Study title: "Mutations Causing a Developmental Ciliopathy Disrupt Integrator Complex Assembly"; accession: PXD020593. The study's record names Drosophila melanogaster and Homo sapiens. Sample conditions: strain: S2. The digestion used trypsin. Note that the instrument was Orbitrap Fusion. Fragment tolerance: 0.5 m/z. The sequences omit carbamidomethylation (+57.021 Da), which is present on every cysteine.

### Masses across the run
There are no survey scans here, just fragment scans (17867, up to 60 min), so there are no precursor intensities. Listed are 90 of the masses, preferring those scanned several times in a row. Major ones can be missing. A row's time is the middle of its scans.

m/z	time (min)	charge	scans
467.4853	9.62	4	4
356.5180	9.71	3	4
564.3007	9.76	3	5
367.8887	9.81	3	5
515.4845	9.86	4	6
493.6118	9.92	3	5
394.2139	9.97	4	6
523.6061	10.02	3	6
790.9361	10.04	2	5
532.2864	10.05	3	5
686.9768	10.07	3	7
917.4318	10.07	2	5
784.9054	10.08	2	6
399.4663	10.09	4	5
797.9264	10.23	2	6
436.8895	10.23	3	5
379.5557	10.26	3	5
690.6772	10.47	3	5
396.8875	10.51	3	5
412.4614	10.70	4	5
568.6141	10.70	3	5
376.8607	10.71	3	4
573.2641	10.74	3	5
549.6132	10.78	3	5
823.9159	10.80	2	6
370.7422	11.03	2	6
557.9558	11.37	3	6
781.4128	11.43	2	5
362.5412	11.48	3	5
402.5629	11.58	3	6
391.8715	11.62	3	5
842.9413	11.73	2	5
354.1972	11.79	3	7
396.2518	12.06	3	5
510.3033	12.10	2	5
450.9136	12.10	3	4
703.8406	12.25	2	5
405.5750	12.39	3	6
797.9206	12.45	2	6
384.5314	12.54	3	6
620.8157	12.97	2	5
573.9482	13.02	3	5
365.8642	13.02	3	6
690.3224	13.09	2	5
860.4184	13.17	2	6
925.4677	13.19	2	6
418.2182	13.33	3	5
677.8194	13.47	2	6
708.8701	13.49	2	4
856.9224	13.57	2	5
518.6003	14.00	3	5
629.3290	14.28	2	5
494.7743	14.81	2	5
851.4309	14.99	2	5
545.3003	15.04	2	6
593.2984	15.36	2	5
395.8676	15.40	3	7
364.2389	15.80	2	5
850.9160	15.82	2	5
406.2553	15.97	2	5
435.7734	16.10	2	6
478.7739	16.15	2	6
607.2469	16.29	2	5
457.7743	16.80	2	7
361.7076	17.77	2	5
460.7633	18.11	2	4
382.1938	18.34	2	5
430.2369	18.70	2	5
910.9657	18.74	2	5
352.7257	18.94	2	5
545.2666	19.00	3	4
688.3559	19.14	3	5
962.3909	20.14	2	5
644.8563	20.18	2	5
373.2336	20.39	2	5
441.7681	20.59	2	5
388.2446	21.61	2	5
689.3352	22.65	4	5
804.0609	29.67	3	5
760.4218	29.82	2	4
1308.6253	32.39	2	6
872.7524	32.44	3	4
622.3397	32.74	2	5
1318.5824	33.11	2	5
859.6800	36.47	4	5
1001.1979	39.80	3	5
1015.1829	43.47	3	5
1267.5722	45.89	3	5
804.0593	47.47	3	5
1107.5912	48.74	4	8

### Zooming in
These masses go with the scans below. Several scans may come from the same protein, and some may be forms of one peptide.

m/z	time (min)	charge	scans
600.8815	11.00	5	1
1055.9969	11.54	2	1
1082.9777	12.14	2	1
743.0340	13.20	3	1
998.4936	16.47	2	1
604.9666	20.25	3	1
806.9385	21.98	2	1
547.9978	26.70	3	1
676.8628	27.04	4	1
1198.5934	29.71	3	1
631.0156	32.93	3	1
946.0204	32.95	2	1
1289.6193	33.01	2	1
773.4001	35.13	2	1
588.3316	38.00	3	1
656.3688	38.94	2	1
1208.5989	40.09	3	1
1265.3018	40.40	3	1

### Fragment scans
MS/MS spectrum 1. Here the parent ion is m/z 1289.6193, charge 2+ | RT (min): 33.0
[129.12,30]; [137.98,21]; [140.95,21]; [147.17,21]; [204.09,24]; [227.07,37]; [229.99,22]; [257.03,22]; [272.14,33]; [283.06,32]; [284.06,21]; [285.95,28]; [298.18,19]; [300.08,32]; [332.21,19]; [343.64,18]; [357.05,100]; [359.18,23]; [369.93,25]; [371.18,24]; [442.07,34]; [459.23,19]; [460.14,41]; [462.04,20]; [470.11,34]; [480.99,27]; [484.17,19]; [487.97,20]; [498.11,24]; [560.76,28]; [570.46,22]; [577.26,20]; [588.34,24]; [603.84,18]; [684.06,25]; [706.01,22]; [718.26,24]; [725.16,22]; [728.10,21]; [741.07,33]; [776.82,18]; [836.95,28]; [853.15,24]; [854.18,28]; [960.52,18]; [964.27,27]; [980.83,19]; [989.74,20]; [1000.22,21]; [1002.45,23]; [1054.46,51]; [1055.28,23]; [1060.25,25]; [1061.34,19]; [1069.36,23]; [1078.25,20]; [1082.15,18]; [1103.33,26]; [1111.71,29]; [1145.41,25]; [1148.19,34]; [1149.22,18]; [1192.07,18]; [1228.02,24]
Ion assignments:
m/z 577.26: y4
m/z 964.27: y7 +EEE
m/z 1148.19: y9 +AL
m/z 300.08: b2 +WI
m/z 357.05: b3 +G
m/z 470.11: b4 +L
m/z 1069.36: b10
m/z 272.14: a2
m/z 442.07: a4
m/z 1149.22: y9 isotope
Candidate: WIGLPANSTETFLALEEENCQR (0.90)

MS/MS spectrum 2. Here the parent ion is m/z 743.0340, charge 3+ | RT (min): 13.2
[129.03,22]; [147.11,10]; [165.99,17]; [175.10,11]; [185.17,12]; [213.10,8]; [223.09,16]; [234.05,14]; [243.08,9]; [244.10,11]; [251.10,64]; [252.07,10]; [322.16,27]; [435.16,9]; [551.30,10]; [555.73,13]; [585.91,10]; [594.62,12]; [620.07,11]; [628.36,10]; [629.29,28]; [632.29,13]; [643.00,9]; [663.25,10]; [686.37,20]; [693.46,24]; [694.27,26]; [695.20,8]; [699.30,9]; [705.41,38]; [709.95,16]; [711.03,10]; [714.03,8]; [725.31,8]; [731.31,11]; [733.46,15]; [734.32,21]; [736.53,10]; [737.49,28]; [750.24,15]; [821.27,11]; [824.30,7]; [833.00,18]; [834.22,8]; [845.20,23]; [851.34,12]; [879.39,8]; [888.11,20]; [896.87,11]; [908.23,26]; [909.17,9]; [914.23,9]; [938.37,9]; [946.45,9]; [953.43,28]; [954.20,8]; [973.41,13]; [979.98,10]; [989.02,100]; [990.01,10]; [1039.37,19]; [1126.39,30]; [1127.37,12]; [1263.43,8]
Ion assignments:
m/z 175.10: y1 +R
m/z 663.25: y6
m/z 750.24: y7 +S
m/z 821.27: y8 +A
m/z 908.23: y9 +S
m/z 1039.37: y10 +M
m/z 1126.39: y11 +S
m/z 1263.43: y12 +H
m/z 833.00: y16++
m/z 896.87: y17++ +Q
m/z 953.43: y18++ +I
m/z 989.02: y19++ +A
m/z 705.41: y20+++ +H
m/z 251.10: b2 +LH
m/z 322.16: b3 +A
m/z 435.16: b4 +I
m/z 851.34: b8
m/z 594.62: b11++ +LHS
m/z 979.98: y19-H2O++
m/z 946.45: b9-H2O
m/z 585.91: b11-H2O++
m/z 223.09: a2
m/z 551.30: b10++ or b16+++
m/z 632.29: y12++ or b6-H2O
m/z 909.17: y9 isotope
m/z 1127.37: y11 isotope
Candidate: LHAIQSNSLHSMSASSSSVQR (0.99)

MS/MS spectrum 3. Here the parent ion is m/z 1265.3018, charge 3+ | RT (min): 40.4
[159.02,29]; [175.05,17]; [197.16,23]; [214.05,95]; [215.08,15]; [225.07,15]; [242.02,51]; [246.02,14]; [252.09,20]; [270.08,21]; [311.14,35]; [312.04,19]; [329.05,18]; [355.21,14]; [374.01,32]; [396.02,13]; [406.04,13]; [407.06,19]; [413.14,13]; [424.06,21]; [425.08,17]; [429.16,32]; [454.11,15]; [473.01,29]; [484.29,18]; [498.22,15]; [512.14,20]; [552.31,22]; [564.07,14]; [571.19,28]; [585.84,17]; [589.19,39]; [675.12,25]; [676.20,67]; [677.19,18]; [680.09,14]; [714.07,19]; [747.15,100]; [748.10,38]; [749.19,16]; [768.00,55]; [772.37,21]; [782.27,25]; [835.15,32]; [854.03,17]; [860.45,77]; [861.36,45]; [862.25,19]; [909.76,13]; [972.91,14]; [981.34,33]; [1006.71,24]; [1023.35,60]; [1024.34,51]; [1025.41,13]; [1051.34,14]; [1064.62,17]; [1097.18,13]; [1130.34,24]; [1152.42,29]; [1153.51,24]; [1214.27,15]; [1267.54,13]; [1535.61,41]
Ion assignments:
m/z 175.05: y1 +R
m/z 246.02: y2 +A
m/z 374.01: y4 +GA
m/z 589.19: y6 +SQ
m/z 676.20: y7 +S
m/z 747.15: y8 +A
m/z 860.45: y9 +L
m/z 1023.35: y10 +Y
m/z 512.14: y10++
m/z 1152.42: y11 +E
m/z 768.00: y15++
m/z 1097.18: y20++
m/z 242.02: b2 +QI
m/z 329.05: b3 +S
m/z 981.34: b17++
m/z 1130.34: b19++ +LW
m/z 571.19: y6-H2O
m/z 225.07: b2-NH3
m/z 311.14: b3-H2O
m/z 424.06: b4-H2O
m/z 782.27: b7-NH3
m/z 214.05: a2
m/z 677.19: y7 isotope
m/z 748.10: y8 isotope
m/z 861.36: y9 isotope
Candidate: QISIQQTAFDVEKLDDELWPTALEYLASSQGAAR (0.99)

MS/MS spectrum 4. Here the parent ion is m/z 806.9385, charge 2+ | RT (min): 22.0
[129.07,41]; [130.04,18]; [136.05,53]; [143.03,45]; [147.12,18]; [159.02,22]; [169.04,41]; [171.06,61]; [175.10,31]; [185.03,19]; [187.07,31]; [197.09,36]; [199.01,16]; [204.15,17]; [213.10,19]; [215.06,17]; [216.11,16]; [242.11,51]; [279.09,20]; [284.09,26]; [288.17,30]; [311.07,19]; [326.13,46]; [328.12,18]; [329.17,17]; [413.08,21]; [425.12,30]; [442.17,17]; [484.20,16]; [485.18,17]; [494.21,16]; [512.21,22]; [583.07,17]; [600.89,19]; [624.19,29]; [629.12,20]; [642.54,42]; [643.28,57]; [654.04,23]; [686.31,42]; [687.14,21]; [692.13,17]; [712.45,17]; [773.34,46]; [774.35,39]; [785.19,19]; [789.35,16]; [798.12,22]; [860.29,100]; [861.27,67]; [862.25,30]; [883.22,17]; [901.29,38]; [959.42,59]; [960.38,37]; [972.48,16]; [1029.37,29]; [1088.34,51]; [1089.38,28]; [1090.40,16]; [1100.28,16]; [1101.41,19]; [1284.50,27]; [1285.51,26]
Ion assignments:
m/z 175.10: y1 +R
m/z 288.17: y2 +L
m/z 686.31: y8
m/z 773.34: y9 +S
m/z 860.29: y10 +S
m/z 959.42: y11 +V
m/z 1088.34: y12 +E
m/z 1284.50: y14 +PV
m/z 643.28: y14++
m/z 171.06: b2 +AV
m/z 242.11: b3 +A
m/z 328.12: y3-NH3
m/z 311.07: b4-H2O
m/z 143.03: a2
m/z 798.12: p-H2O++
m/z 687.14: y8 isotope
m/z 861.27: y10 isotope
m/z 960.38: y11 isotope
m/z 1089.38: y12 isotope
m/z 1285.51: y14 isotope
Candidate: AVASPVEVSSGGGGLGLR (0.99)

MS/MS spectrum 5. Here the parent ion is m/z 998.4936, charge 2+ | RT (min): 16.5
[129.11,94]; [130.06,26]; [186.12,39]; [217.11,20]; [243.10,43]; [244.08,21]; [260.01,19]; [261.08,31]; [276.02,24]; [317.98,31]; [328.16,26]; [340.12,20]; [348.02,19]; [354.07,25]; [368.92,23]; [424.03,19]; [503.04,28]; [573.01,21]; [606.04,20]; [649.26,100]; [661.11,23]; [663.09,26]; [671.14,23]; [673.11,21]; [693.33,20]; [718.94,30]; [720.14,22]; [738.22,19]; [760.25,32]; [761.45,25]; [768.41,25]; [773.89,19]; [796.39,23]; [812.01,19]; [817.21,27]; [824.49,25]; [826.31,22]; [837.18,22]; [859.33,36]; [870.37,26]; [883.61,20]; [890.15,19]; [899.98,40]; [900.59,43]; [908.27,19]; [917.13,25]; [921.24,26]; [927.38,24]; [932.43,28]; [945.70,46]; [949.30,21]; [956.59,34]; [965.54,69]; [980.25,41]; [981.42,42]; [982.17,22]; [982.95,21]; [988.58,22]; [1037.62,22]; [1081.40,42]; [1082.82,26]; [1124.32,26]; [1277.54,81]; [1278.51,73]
Ion assignments:
m/z 649.26: y7
m/z 1081.40: y11
m/z 1277.54: y13 +PV
m/z 217.11: b2 +SE
m/z 348.02: b3 +M
m/z 718.94: b7
m/z 573.01: b6-H2O
m/z 760.25: y16++ or b15++
m/z 1278.51: y13 isotope
Candidate: SEMEGGKPVAVVYATGSSAR (0.90)

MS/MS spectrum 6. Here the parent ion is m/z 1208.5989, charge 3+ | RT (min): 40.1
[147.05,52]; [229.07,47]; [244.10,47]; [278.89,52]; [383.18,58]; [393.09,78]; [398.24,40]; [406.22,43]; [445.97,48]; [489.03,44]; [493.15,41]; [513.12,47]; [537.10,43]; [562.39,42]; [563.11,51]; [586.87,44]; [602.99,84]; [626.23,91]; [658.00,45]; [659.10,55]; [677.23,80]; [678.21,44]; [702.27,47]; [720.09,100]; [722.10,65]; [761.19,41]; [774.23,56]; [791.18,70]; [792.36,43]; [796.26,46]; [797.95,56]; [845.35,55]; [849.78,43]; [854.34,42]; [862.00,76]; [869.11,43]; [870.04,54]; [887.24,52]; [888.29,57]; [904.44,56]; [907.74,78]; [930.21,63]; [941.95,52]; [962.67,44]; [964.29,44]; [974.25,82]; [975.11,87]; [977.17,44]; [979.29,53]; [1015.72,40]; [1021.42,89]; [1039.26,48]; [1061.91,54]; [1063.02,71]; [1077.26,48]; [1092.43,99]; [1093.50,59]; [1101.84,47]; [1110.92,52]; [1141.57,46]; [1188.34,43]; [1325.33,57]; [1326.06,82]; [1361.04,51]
Ion assignments:
m/z 147.05: y1 +K
m/z 563.11: y5
m/z 677.23: y6 +N
m/z 964.29: y9 +ASE
m/z 1021.42: y10 +G
m/z 1092.43: y11 +A
m/z 1325.33: y28++
m/z 1361.04: y29++ +A
m/z 278.89: b2 +DY
m/z 720.09: b6
m/z 791.18: b7 +A
m/z 678.21: y6 isotope
m/z 792.36: b7 isotope
m/z 1093.50: y11 isotope
Candidate: DYLDNVAIAPPTIGAFLTGQGSGSDAAGASENGFVIK (0.90)

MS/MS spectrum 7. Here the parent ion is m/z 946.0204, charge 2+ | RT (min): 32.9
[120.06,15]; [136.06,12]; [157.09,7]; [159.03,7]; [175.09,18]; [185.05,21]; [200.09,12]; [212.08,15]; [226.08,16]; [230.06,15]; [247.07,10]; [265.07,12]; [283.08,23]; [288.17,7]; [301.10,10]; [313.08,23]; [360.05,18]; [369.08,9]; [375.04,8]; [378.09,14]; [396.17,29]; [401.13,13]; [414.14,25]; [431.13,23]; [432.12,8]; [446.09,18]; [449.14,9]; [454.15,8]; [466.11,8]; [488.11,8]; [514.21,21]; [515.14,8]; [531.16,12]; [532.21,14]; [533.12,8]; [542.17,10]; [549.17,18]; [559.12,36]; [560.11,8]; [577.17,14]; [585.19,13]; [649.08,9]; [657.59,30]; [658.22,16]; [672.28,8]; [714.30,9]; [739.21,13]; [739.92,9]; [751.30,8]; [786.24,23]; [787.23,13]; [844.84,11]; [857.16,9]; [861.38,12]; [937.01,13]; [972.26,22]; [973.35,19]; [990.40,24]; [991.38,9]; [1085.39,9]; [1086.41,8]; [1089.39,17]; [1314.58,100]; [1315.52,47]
Ion assignments:
m/z 175.09: y1 +R
m/z 288.17: y2 +I
m/z 401.13: y3 +L
m/z 514.21: y4 +L
m/z 585.19: y5 +A
m/z 714.30: y6 +E
m/z 861.38: y7 +F
m/z 990.40: y8 +E
m/z 1089.39: y9 +V
m/z 1314.58: y11 +PQ
m/z 657.59: y11++
m/z 739.21: y12++ +Y
m/z 185.05: b2 +LA
m/z 313.08: b3 +Q
m/z 414.14: b4 +T
m/z 577.17: b5 +Y
m/z 396.17: b4-H2O
m/z 559.12: b5-H2O
m/z 549.17: a5
m/z 937.01: p-H2O++
m/z 120.06: imm(F)
m/z 136.06: imm(Y)
m/z 515.14: y4 isotope
m/z 991.38: y8 isotope
m/z 1315.52: y11 isotope
Candidate: LAQTYPQVEFEALLIR (0.99)

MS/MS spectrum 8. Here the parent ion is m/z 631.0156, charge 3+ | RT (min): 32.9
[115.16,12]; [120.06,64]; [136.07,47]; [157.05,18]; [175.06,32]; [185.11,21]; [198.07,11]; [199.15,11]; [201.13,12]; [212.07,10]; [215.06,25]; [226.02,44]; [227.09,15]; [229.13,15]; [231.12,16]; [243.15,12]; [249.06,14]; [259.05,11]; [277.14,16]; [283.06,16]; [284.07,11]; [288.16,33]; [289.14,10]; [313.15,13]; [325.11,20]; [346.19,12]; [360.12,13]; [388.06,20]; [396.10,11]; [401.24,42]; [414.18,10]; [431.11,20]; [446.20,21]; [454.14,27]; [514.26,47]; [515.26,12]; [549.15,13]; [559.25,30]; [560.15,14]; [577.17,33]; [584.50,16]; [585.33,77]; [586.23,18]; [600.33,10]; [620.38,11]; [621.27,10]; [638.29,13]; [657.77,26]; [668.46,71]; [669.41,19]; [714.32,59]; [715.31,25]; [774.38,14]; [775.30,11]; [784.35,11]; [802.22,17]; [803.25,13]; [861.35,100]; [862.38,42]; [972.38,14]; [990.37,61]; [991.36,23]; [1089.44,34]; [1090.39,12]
The same neutral mass as scan 7, in a different charge state and at about the same time. Recurring here: scan 7's y3, y4, y5, y6, y7, y8, y9 and y11++.
Ion assignments:
m/z 175.06: y1 +R
m/z 288.16: y2 +I
m/z 401.24: y3 +L
m/z 201.13: y3++
m/z 514.26: y4 +L
m/z 585.33: y5 +A
m/z 714.32: y6 +E
m/z 861.35: y7 +F
m/z 431.11: y7++
m/z 990.37: y8 +E
m/z 1089.44: y9 +V
m/z 657.77: y11++ +PQ
m/z 185.11: b2 +LA
m/z 313.15: b3 +Q
m/z 414.18: b4 +T
m/z 577.17: b5 +Y
m/z 396.10: b4-H2O
m/z 559.25: b5-H2O
m/z 784.35: b7-H2O
m/z 802.22: b7 or b14++
m/z 120.06: imm(F)
m/z 136.07: imm(Y)
m/z 515.26: y4 isotope
m/z 560.15: b5-H2O isotope
m/z 586.23: y5 isotope
m/z 715.31: y6 isotope
m/z 862.38: y7 isotope
m/z 991.36: y8 isotope
m/z 1090.39: y9 isotope
Candidate: LAQTYPQVEFEALLIR (0.99)

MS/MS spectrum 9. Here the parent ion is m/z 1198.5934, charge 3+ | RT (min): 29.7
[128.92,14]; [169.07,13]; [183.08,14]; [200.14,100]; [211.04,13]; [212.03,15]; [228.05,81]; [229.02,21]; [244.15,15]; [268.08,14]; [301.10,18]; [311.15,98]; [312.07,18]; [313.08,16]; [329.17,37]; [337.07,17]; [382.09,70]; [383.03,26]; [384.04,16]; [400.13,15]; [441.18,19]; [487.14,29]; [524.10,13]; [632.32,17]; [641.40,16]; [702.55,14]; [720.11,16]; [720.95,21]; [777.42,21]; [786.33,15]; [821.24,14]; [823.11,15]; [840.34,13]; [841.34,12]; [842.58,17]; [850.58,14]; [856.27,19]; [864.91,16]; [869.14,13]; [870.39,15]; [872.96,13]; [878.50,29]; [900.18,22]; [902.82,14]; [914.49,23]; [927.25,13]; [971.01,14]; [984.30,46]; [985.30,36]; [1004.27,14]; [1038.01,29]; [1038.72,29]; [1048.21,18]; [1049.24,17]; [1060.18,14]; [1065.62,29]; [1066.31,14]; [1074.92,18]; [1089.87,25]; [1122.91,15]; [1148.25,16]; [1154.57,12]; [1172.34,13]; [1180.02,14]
Ion assignments:
m/z 244.15: y2 +PK
m/z 301.10: y3 +G
m/z 487.14: y4 +W
m/z 337.07: y6++ +SV
m/z 984.30: y9 +PIT
m/z 1074.92: y22++
m/z 1148.25: y23++ +F
m/z 228.05: b2 +NL
m/z 329.17: b3 +T
m/z 400.13: b4 +A
m/z 840.34: b8
m/z 927.25: b9 +S
m/z 914.49: b16++
m/z 870.39: y8-NH3
m/z 211.04: b2-NH3
m/z 311.15: b3-H2O
m/z 382.09: b4-H2O
m/z 200.14: a2
m/z 1065.62: y31+++ or y22-H2O++
m/z 383.03: b4-H2O isotope
m/z 985.30: y9 isotope
Candidate: NLTAPNTQSQEDFPHFAAGGAPVASTPITSVWGPK (0.99)

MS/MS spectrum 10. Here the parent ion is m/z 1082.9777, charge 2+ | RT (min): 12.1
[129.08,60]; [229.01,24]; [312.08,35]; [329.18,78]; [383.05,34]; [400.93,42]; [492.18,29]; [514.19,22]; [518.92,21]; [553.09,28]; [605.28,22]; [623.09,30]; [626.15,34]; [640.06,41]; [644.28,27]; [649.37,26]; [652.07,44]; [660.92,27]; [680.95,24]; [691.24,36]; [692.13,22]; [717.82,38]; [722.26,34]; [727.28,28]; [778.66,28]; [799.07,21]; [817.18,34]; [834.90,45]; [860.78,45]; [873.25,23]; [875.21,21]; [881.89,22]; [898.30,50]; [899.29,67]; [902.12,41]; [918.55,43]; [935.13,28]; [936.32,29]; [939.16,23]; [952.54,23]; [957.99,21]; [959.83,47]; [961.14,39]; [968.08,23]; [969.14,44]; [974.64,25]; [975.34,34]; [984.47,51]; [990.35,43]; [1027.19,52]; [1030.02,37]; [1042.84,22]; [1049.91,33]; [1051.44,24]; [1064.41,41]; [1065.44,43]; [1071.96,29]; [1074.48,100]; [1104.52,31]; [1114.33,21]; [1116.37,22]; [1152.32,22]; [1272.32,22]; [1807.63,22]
Ion assignments:
m/z 329.18: y3 +PGR
m/z 553.09: y5 +SH
m/z 640.06: y6 +S
m/z 899.29: y9 +SGD
m/z 1027.19: y11 +GA
m/z 1114.33: y12 +S
m/z 1272.32: y14 +GT
m/z 969.14: y20++
m/z 229.01: b2 +NN
m/z 400.93: b4 +TA
m/z 1051.44: b10
m/z 623.09: y6-NH3
m/z 383.05: b4-H2O
m/z 626.15: b6-NH3
m/z 875.21: b8-H2O
m/z 514.19: b5 or y11++
m/z 918.55: y19++ or b19++
Candidate: NNTALEYSGTSGASGDSSHPGR (0.90)

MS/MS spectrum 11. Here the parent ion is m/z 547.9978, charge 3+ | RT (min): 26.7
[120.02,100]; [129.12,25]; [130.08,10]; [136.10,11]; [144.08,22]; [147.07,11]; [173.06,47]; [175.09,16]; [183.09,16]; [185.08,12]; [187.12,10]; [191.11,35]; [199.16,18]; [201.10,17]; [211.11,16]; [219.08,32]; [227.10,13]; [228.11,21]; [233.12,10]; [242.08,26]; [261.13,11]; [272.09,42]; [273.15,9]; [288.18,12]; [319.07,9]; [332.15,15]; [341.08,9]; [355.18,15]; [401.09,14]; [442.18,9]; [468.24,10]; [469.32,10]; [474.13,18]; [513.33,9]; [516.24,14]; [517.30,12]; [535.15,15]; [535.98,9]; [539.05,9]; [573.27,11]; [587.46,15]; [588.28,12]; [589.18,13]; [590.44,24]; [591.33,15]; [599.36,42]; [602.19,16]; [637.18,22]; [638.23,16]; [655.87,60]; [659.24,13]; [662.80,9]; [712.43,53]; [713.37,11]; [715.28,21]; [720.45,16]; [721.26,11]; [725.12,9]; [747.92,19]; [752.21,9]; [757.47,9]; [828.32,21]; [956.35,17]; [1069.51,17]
Ion assignments:
m/z 147.07: y1 +K
m/z 474.13: y4 +GNR
m/z 602.19: y5 +Q
m/z 715.28: y6 +L
m/z 828.32: y7 +L
m/z 956.35: y8 +Q
m/z 1069.51: y9 +L
m/z 535.15: y9++
m/z 599.36: y10++ +Q
m/z 655.87: y11++ +I
m/z 712.43: y12++ +I
m/z 747.92: y13++ +A
m/z 219.08: b2 +FA
m/z 332.15: b3 +I
m/z 573.27: b5 +IQ
m/z 191.11: a2
m/z 120.02: imm(F)
Candidate: FAIIQLQLLQGNRK (0.99)

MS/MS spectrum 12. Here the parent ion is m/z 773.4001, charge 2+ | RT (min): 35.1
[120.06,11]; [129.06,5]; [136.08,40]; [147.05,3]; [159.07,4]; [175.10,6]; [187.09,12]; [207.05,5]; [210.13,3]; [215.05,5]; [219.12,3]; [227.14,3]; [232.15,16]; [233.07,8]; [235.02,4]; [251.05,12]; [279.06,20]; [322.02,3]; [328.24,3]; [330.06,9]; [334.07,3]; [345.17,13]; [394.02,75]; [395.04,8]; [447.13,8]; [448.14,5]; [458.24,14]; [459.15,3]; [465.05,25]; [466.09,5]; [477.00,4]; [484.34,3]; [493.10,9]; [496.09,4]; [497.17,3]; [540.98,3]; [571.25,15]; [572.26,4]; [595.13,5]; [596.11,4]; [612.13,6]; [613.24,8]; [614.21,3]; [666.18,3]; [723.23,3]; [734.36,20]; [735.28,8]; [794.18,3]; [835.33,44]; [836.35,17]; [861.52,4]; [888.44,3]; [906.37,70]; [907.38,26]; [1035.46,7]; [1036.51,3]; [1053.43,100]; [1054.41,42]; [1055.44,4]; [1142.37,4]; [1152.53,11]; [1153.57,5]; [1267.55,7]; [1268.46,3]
Ion assignments:
m/z 175.10: y1 +R
m/z 232.15: y2 +G
m/z 345.17: y3 +L
m/z 458.24: y4 +L
m/z 571.25: y5 +L
m/z 734.36: y6 +Y
m/z 835.33: y7 +T
m/z 906.37: y8 +A
m/z 1053.43: y9 +F
m/z 1152.53: y10 +V
m/z 1267.55: y11 +D
m/z 279.06: b2 +YD
m/z 394.02: b3 +D
m/z 493.10: b4 +V
m/z 215.05: y2-NH3
m/z 328.24: y3-NH3
m/z 888.44: y8-H2O
m/z 1035.46: y9-H2O
m/z 794.18: b7-H2O
m/z 251.05: a2
m/z 465.05: a4
m/z 612.13: a5
m/z 120.06: imm(F)
m/z 395.04: b3 isotope
m/z 459.15: y4 isotope
m/z 572.26: y5 isotope
m/z 735.28: y6 isotope
m/z 836.35: y7 isotope
m/z 907.38: y8 isotope
m/z 1054.41: y9 isotope
m/z 1153.57: y10 isotope
m/z 1268.46: y11 isotope
Candidate: YDDVFATYLLLGR (0.99)

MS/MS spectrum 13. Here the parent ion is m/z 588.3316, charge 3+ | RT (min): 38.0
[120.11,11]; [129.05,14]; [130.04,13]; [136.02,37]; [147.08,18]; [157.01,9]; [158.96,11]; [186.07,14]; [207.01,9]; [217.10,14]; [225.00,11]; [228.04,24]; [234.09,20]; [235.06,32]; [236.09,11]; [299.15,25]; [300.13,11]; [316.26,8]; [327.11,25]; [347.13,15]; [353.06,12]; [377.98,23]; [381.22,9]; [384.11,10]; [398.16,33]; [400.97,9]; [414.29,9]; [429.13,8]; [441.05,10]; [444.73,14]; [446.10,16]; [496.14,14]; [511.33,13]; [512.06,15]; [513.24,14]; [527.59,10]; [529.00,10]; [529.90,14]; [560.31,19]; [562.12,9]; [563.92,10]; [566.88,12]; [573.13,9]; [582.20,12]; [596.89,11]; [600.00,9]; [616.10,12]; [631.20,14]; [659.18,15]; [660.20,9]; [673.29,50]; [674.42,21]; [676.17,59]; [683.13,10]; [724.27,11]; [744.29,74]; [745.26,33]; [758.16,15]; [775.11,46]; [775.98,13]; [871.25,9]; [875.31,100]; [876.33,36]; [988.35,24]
Ion assignments:
m/z 147.08: y1 +K
m/z 234.09: y2 +S
m/z 347.13: y3 +I
m/z 446.10: y4 +V
m/z 560.31: y5 +N
m/z 673.29: y6 +I
m/z 744.29: y7 +A
m/z 875.31: y8 +M
m/z 988.35: y9 +L
m/z 377.98: b3 +VYD
m/z 562.12: b5 +AL
m/z 676.17: b6 +N
m/z 775.11: b7 +V
m/z 444.73: b8++ +L
m/z 235.06: a2
m/z 429.13: y4-NH3 or y8-H2O++
m/z 659.18: b12++ or b6-NH3
m/z 582.20: p-H2O+++
m/z 136.02: imm(Y)
m/z 674.42: y6 isotope
m/z 745.26: y7 isotope
m/z 775.98: b7 isotope
m/z 876.33: y8 isotope
Candidate: VYDALNVLMAINVISK (0.99)

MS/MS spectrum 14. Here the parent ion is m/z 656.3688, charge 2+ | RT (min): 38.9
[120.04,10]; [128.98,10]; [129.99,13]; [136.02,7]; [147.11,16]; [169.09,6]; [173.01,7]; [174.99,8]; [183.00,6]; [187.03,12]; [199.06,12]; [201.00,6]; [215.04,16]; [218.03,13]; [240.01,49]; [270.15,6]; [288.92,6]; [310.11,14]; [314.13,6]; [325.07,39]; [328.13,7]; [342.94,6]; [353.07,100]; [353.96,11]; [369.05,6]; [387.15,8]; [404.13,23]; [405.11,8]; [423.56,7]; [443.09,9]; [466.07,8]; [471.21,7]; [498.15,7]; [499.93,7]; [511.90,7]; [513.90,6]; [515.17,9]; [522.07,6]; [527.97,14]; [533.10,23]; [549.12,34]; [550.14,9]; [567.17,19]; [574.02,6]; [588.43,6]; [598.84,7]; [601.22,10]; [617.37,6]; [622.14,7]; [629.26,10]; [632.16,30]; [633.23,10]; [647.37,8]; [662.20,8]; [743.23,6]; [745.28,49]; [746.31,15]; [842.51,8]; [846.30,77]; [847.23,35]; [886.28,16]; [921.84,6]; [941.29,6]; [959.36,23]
Ion assignments:
m/z 147.11: y1 +K
m/z 218.03: y2 +A
m/z 404.13: y3 +W
m/z 533.10: y4 +E
m/z 632.16: y5 +V
m/z 745.28: y6 +L
m/z 846.30: y7 +T
m/z 423.56: y7++
m/z 959.36: y8 +L
m/z 601.22: y10++ +QL
m/z 240.01: b2 +(-17.03)-QQ
m/z 353.07: b3 +L
m/z 466.07: b4 +L
m/z 567.17: b5 +T
m/z 128.98: y1-H2O
m/z 129.99: y1-NH3
m/z 201.00: y2-NH3
m/z 387.15: y3-NH3
m/z 515.17: y4-H2O
m/z 549.12: b5-H2O
m/z 662.20: b6-H2O
m/z 325.07: a3
m/z 647.37: p-H2O++
m/z 353.96: b3 isotope
m/z 405.11: y3 isotope
m/z 633.23: y5 isotope
m/z 746.31: y6 isotope
m/z 847.23: y7 isotope
Candidate: (-17.03)-QQLLTLVEWAK (0.99)

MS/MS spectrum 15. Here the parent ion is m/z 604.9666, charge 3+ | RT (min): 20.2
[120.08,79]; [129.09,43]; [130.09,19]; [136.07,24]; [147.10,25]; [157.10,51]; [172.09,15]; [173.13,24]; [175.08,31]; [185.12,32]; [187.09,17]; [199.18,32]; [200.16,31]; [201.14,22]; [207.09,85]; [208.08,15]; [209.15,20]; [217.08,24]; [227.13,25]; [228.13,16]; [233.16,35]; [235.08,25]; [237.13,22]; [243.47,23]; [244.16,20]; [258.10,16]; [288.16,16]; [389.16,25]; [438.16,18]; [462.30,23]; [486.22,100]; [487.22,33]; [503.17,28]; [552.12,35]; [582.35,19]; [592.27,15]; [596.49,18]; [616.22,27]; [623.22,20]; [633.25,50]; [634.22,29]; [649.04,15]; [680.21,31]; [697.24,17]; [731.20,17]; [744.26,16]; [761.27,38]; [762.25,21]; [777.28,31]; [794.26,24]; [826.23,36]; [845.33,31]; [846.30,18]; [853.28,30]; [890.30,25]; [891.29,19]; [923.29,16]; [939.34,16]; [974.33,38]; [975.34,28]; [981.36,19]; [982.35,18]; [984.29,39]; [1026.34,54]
Ion assignments:
m/z 175.08: y1 +R
m/z 288.16: y2 +L
m/z 389.16: y3 +T
m/z 486.22: y4 +P
m/z 633.25: y5 +F
m/z 761.27: y6 +Q
m/z 890.30: y7 +E
m/z 237.13: b2 +HV
m/z 552.12: b5 +SID
m/z 623.22: b6 +A
m/z 680.21: b7 +G
m/z 794.26: b8 +N
m/z 923.29: b9 +E
m/z 462.30: b9++
m/z 157.10: y1-H2O
m/z 616.22: y5-NH3
m/z 744.26: y6-NH3
m/z 120.08: imm(F)
m/z 487.22: y4 isotope
m/z 762.25: y6 isotope
Candidate: HVSIDAGNEEQFPTLR (0.99)

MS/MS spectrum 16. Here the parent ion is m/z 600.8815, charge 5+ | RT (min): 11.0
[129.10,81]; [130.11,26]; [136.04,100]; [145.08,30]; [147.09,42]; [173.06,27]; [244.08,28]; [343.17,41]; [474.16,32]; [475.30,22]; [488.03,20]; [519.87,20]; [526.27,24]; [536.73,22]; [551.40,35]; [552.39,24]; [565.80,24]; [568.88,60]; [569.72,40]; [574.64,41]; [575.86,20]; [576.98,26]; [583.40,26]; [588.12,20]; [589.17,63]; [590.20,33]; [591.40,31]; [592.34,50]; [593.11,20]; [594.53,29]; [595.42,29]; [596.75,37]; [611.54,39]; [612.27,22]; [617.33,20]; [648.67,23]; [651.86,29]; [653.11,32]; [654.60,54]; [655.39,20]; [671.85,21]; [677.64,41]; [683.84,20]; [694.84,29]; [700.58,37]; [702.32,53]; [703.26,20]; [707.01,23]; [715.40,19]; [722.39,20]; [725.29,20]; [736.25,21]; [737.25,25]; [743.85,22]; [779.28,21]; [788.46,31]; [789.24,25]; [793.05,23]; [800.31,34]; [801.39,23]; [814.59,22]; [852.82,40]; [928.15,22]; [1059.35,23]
Ion assignments:
m/z 147.09: y1 +K
m/z 343.17: y3 +PV
m/z 474.16: y4 +M
m/z 589.17: y5 +D
m/z 702.32: y6 +L
m/z 592.34: b10++
m/z 725.29: b12++ +HQ
m/z 852.82: b14++ +QQ
m/z 568.88: b14+++
m/z 611.54: b15+++ +Q
m/z 654.60: b16+++ +E
m/z 683.84: b17+++ +S
m/z 129.10: y1-H2O
m/z 136.04: imm(Y)
m/z 703.26: y6 isotope
Candidate: SQHQHQQHATHQQQQESSYLDMPVK (0.99)

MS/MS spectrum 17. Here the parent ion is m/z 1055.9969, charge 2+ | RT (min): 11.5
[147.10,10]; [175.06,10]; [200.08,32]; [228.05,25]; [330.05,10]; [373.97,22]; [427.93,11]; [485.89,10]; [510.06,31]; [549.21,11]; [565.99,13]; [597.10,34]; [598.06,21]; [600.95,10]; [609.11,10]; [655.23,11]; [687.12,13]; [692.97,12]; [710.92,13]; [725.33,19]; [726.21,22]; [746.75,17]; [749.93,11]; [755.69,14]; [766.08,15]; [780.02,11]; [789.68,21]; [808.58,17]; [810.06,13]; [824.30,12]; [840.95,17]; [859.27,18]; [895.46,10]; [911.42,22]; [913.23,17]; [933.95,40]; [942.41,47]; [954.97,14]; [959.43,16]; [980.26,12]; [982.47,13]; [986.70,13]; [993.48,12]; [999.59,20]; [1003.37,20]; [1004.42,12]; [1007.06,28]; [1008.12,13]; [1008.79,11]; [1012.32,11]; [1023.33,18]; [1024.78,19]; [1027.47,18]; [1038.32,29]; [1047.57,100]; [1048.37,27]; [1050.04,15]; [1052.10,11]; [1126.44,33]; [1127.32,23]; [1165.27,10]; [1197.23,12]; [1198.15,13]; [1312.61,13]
Ion assignments:
m/z 175.06: y1 +R
m/z 510.06: y4 +PTH
m/z 597.10: y5 +S
m/z 725.33: y6 +Q
m/z 824.30: y7 +V
m/z 911.42: y8 +S
m/z 982.47: y9 +A
m/z 1126.44: y11 +GS
m/z 942.41: y20++
m/z 228.05: b2 +NI
m/z 655.23: b7-NH3
m/z 200.08: a2
m/z 1127.32: y11 isotope
Candidate: NISGNDAGANAGSASVQSPTHR (0.99)

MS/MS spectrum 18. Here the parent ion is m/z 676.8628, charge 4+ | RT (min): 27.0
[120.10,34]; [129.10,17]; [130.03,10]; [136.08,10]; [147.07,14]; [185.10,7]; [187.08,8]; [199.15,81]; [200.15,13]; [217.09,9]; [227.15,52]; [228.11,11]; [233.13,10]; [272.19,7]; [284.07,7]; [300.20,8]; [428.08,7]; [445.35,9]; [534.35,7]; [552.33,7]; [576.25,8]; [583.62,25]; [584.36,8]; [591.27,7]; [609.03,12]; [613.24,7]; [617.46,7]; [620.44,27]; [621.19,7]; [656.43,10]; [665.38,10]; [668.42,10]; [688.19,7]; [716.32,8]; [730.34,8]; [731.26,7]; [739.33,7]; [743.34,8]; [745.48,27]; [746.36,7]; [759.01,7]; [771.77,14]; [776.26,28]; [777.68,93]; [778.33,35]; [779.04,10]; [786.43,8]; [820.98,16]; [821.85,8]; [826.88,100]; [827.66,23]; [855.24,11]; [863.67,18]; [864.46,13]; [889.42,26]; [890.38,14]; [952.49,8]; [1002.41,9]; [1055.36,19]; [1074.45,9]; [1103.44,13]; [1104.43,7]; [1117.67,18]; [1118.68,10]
Ion assignments:
m/z 147.07: y1 +K
m/z 591.27: y5
m/z 776.26: y7 +GK
m/z 889.42: y8 +I
m/z 445.35: y8++
m/z 1002.41: y9 +I
m/z 1103.44: y10 +T
m/z 552.33: y10++
m/z 609.03: y11++ +I
m/z 952.49: y17++
m/z 1074.45: y19++ +NE
m/z 716.32: y19+++
m/z 1117.67: y20++ +S
m/z 777.68: y21+++ +P
m/z 826.88: y22+++ +F
m/z 227.15: b2 +II
m/z 129.10: y1-H2O
m/z 199.15: a2
m/z 120.10: imm(F)
m/z 890.38: y8 isotope
Candidate: IIFPSNEDTDKEVITIIGKEESVK (0.99)

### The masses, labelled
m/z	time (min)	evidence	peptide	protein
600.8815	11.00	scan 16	SQHQHQQHATHQQQQESSYLDMPVK	Hnf4
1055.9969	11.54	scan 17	NISGNDAGANAGSASVQSPTHR	par-1
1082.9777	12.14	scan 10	NNTALEYSGTSGASGDSSHPGR	par-1
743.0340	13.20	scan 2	LHAIQSNSLHSMSASSSSVQR	Dp
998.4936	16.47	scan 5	SEMEGGKPVAVVYATGSSAR	Dp
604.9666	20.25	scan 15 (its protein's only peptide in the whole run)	HVSIDAGNEEQFPTLR	RING-type E3 ubiquitin transferase (Q8IGT4) (rests on one peptide)
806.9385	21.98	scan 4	AVASPVEVSSGGGGLGLR	Hnf4
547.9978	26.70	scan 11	FAIIQLQLLQGNRK	Srp72
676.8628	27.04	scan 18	IIFPSNEDTDKEVITIIGKEESVK	Dp1
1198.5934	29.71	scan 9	NLTAPNTQSQEDFPHFAAGGAPVASTPITSVWGPK	Dp1
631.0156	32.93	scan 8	LAQTYPQVEFEALLIR	Srp72
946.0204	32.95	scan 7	LAQTYPQVEFEALLIR	Srp72
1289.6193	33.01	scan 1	WIGLPANSTETFLALEEENCQR	Dp
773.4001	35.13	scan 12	YDDVFATYLLLGR	par-1
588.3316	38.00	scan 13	VYDALNVLMAINVISK	Dp
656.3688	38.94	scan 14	(-17.03)-QQLLTLVEWAK	Hnf4
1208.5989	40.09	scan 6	DYLDNVAIAPPTIGAFLTGQGSGSDAAGASENGFVIK	Dp1
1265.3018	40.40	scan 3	QISIQQTAFDVEKLDDELWPTALEYLASSQGAAR	IP09724p (Q9W019)

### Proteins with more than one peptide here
- Scans 1, 2, 5 and 13: 4 peptides of Transcription factor Dp (Dp, Q24318). These scans cover residues 36-55, 139-159, 219-234 and 241-262 of its 445 residues.
- Scans 4, 14 and 16: 3 peptides of Transcription factor HNF-4 homolog (Hnf4, P49866). These scans cover residues 281-291, 580-604 and 629-646 of its 704 residues.
- Scans 6, 9 and 18: 3 peptides of Drosophila dodeca-satellite protein 1 (Dp1, Q9U982). These scans cover residues 776-799, 1218-1254 and 1266-1300 of its 1301 residues.
- Scans 7, 8 and 11: 2 peptides of Signal recognition particle subunit SRP72 (Srp72, Q5BHY9). These scans cover residues 323-338 and 371-384 of its 650 residues.
- Scans 10, 12 and 17: 3 peptides of MAP/microtubule affinity-regulating kinase 3 (par-1, A1ZBL9). These scans cover residues 551-563, 583-604 and 795-816 of its 1170 residues.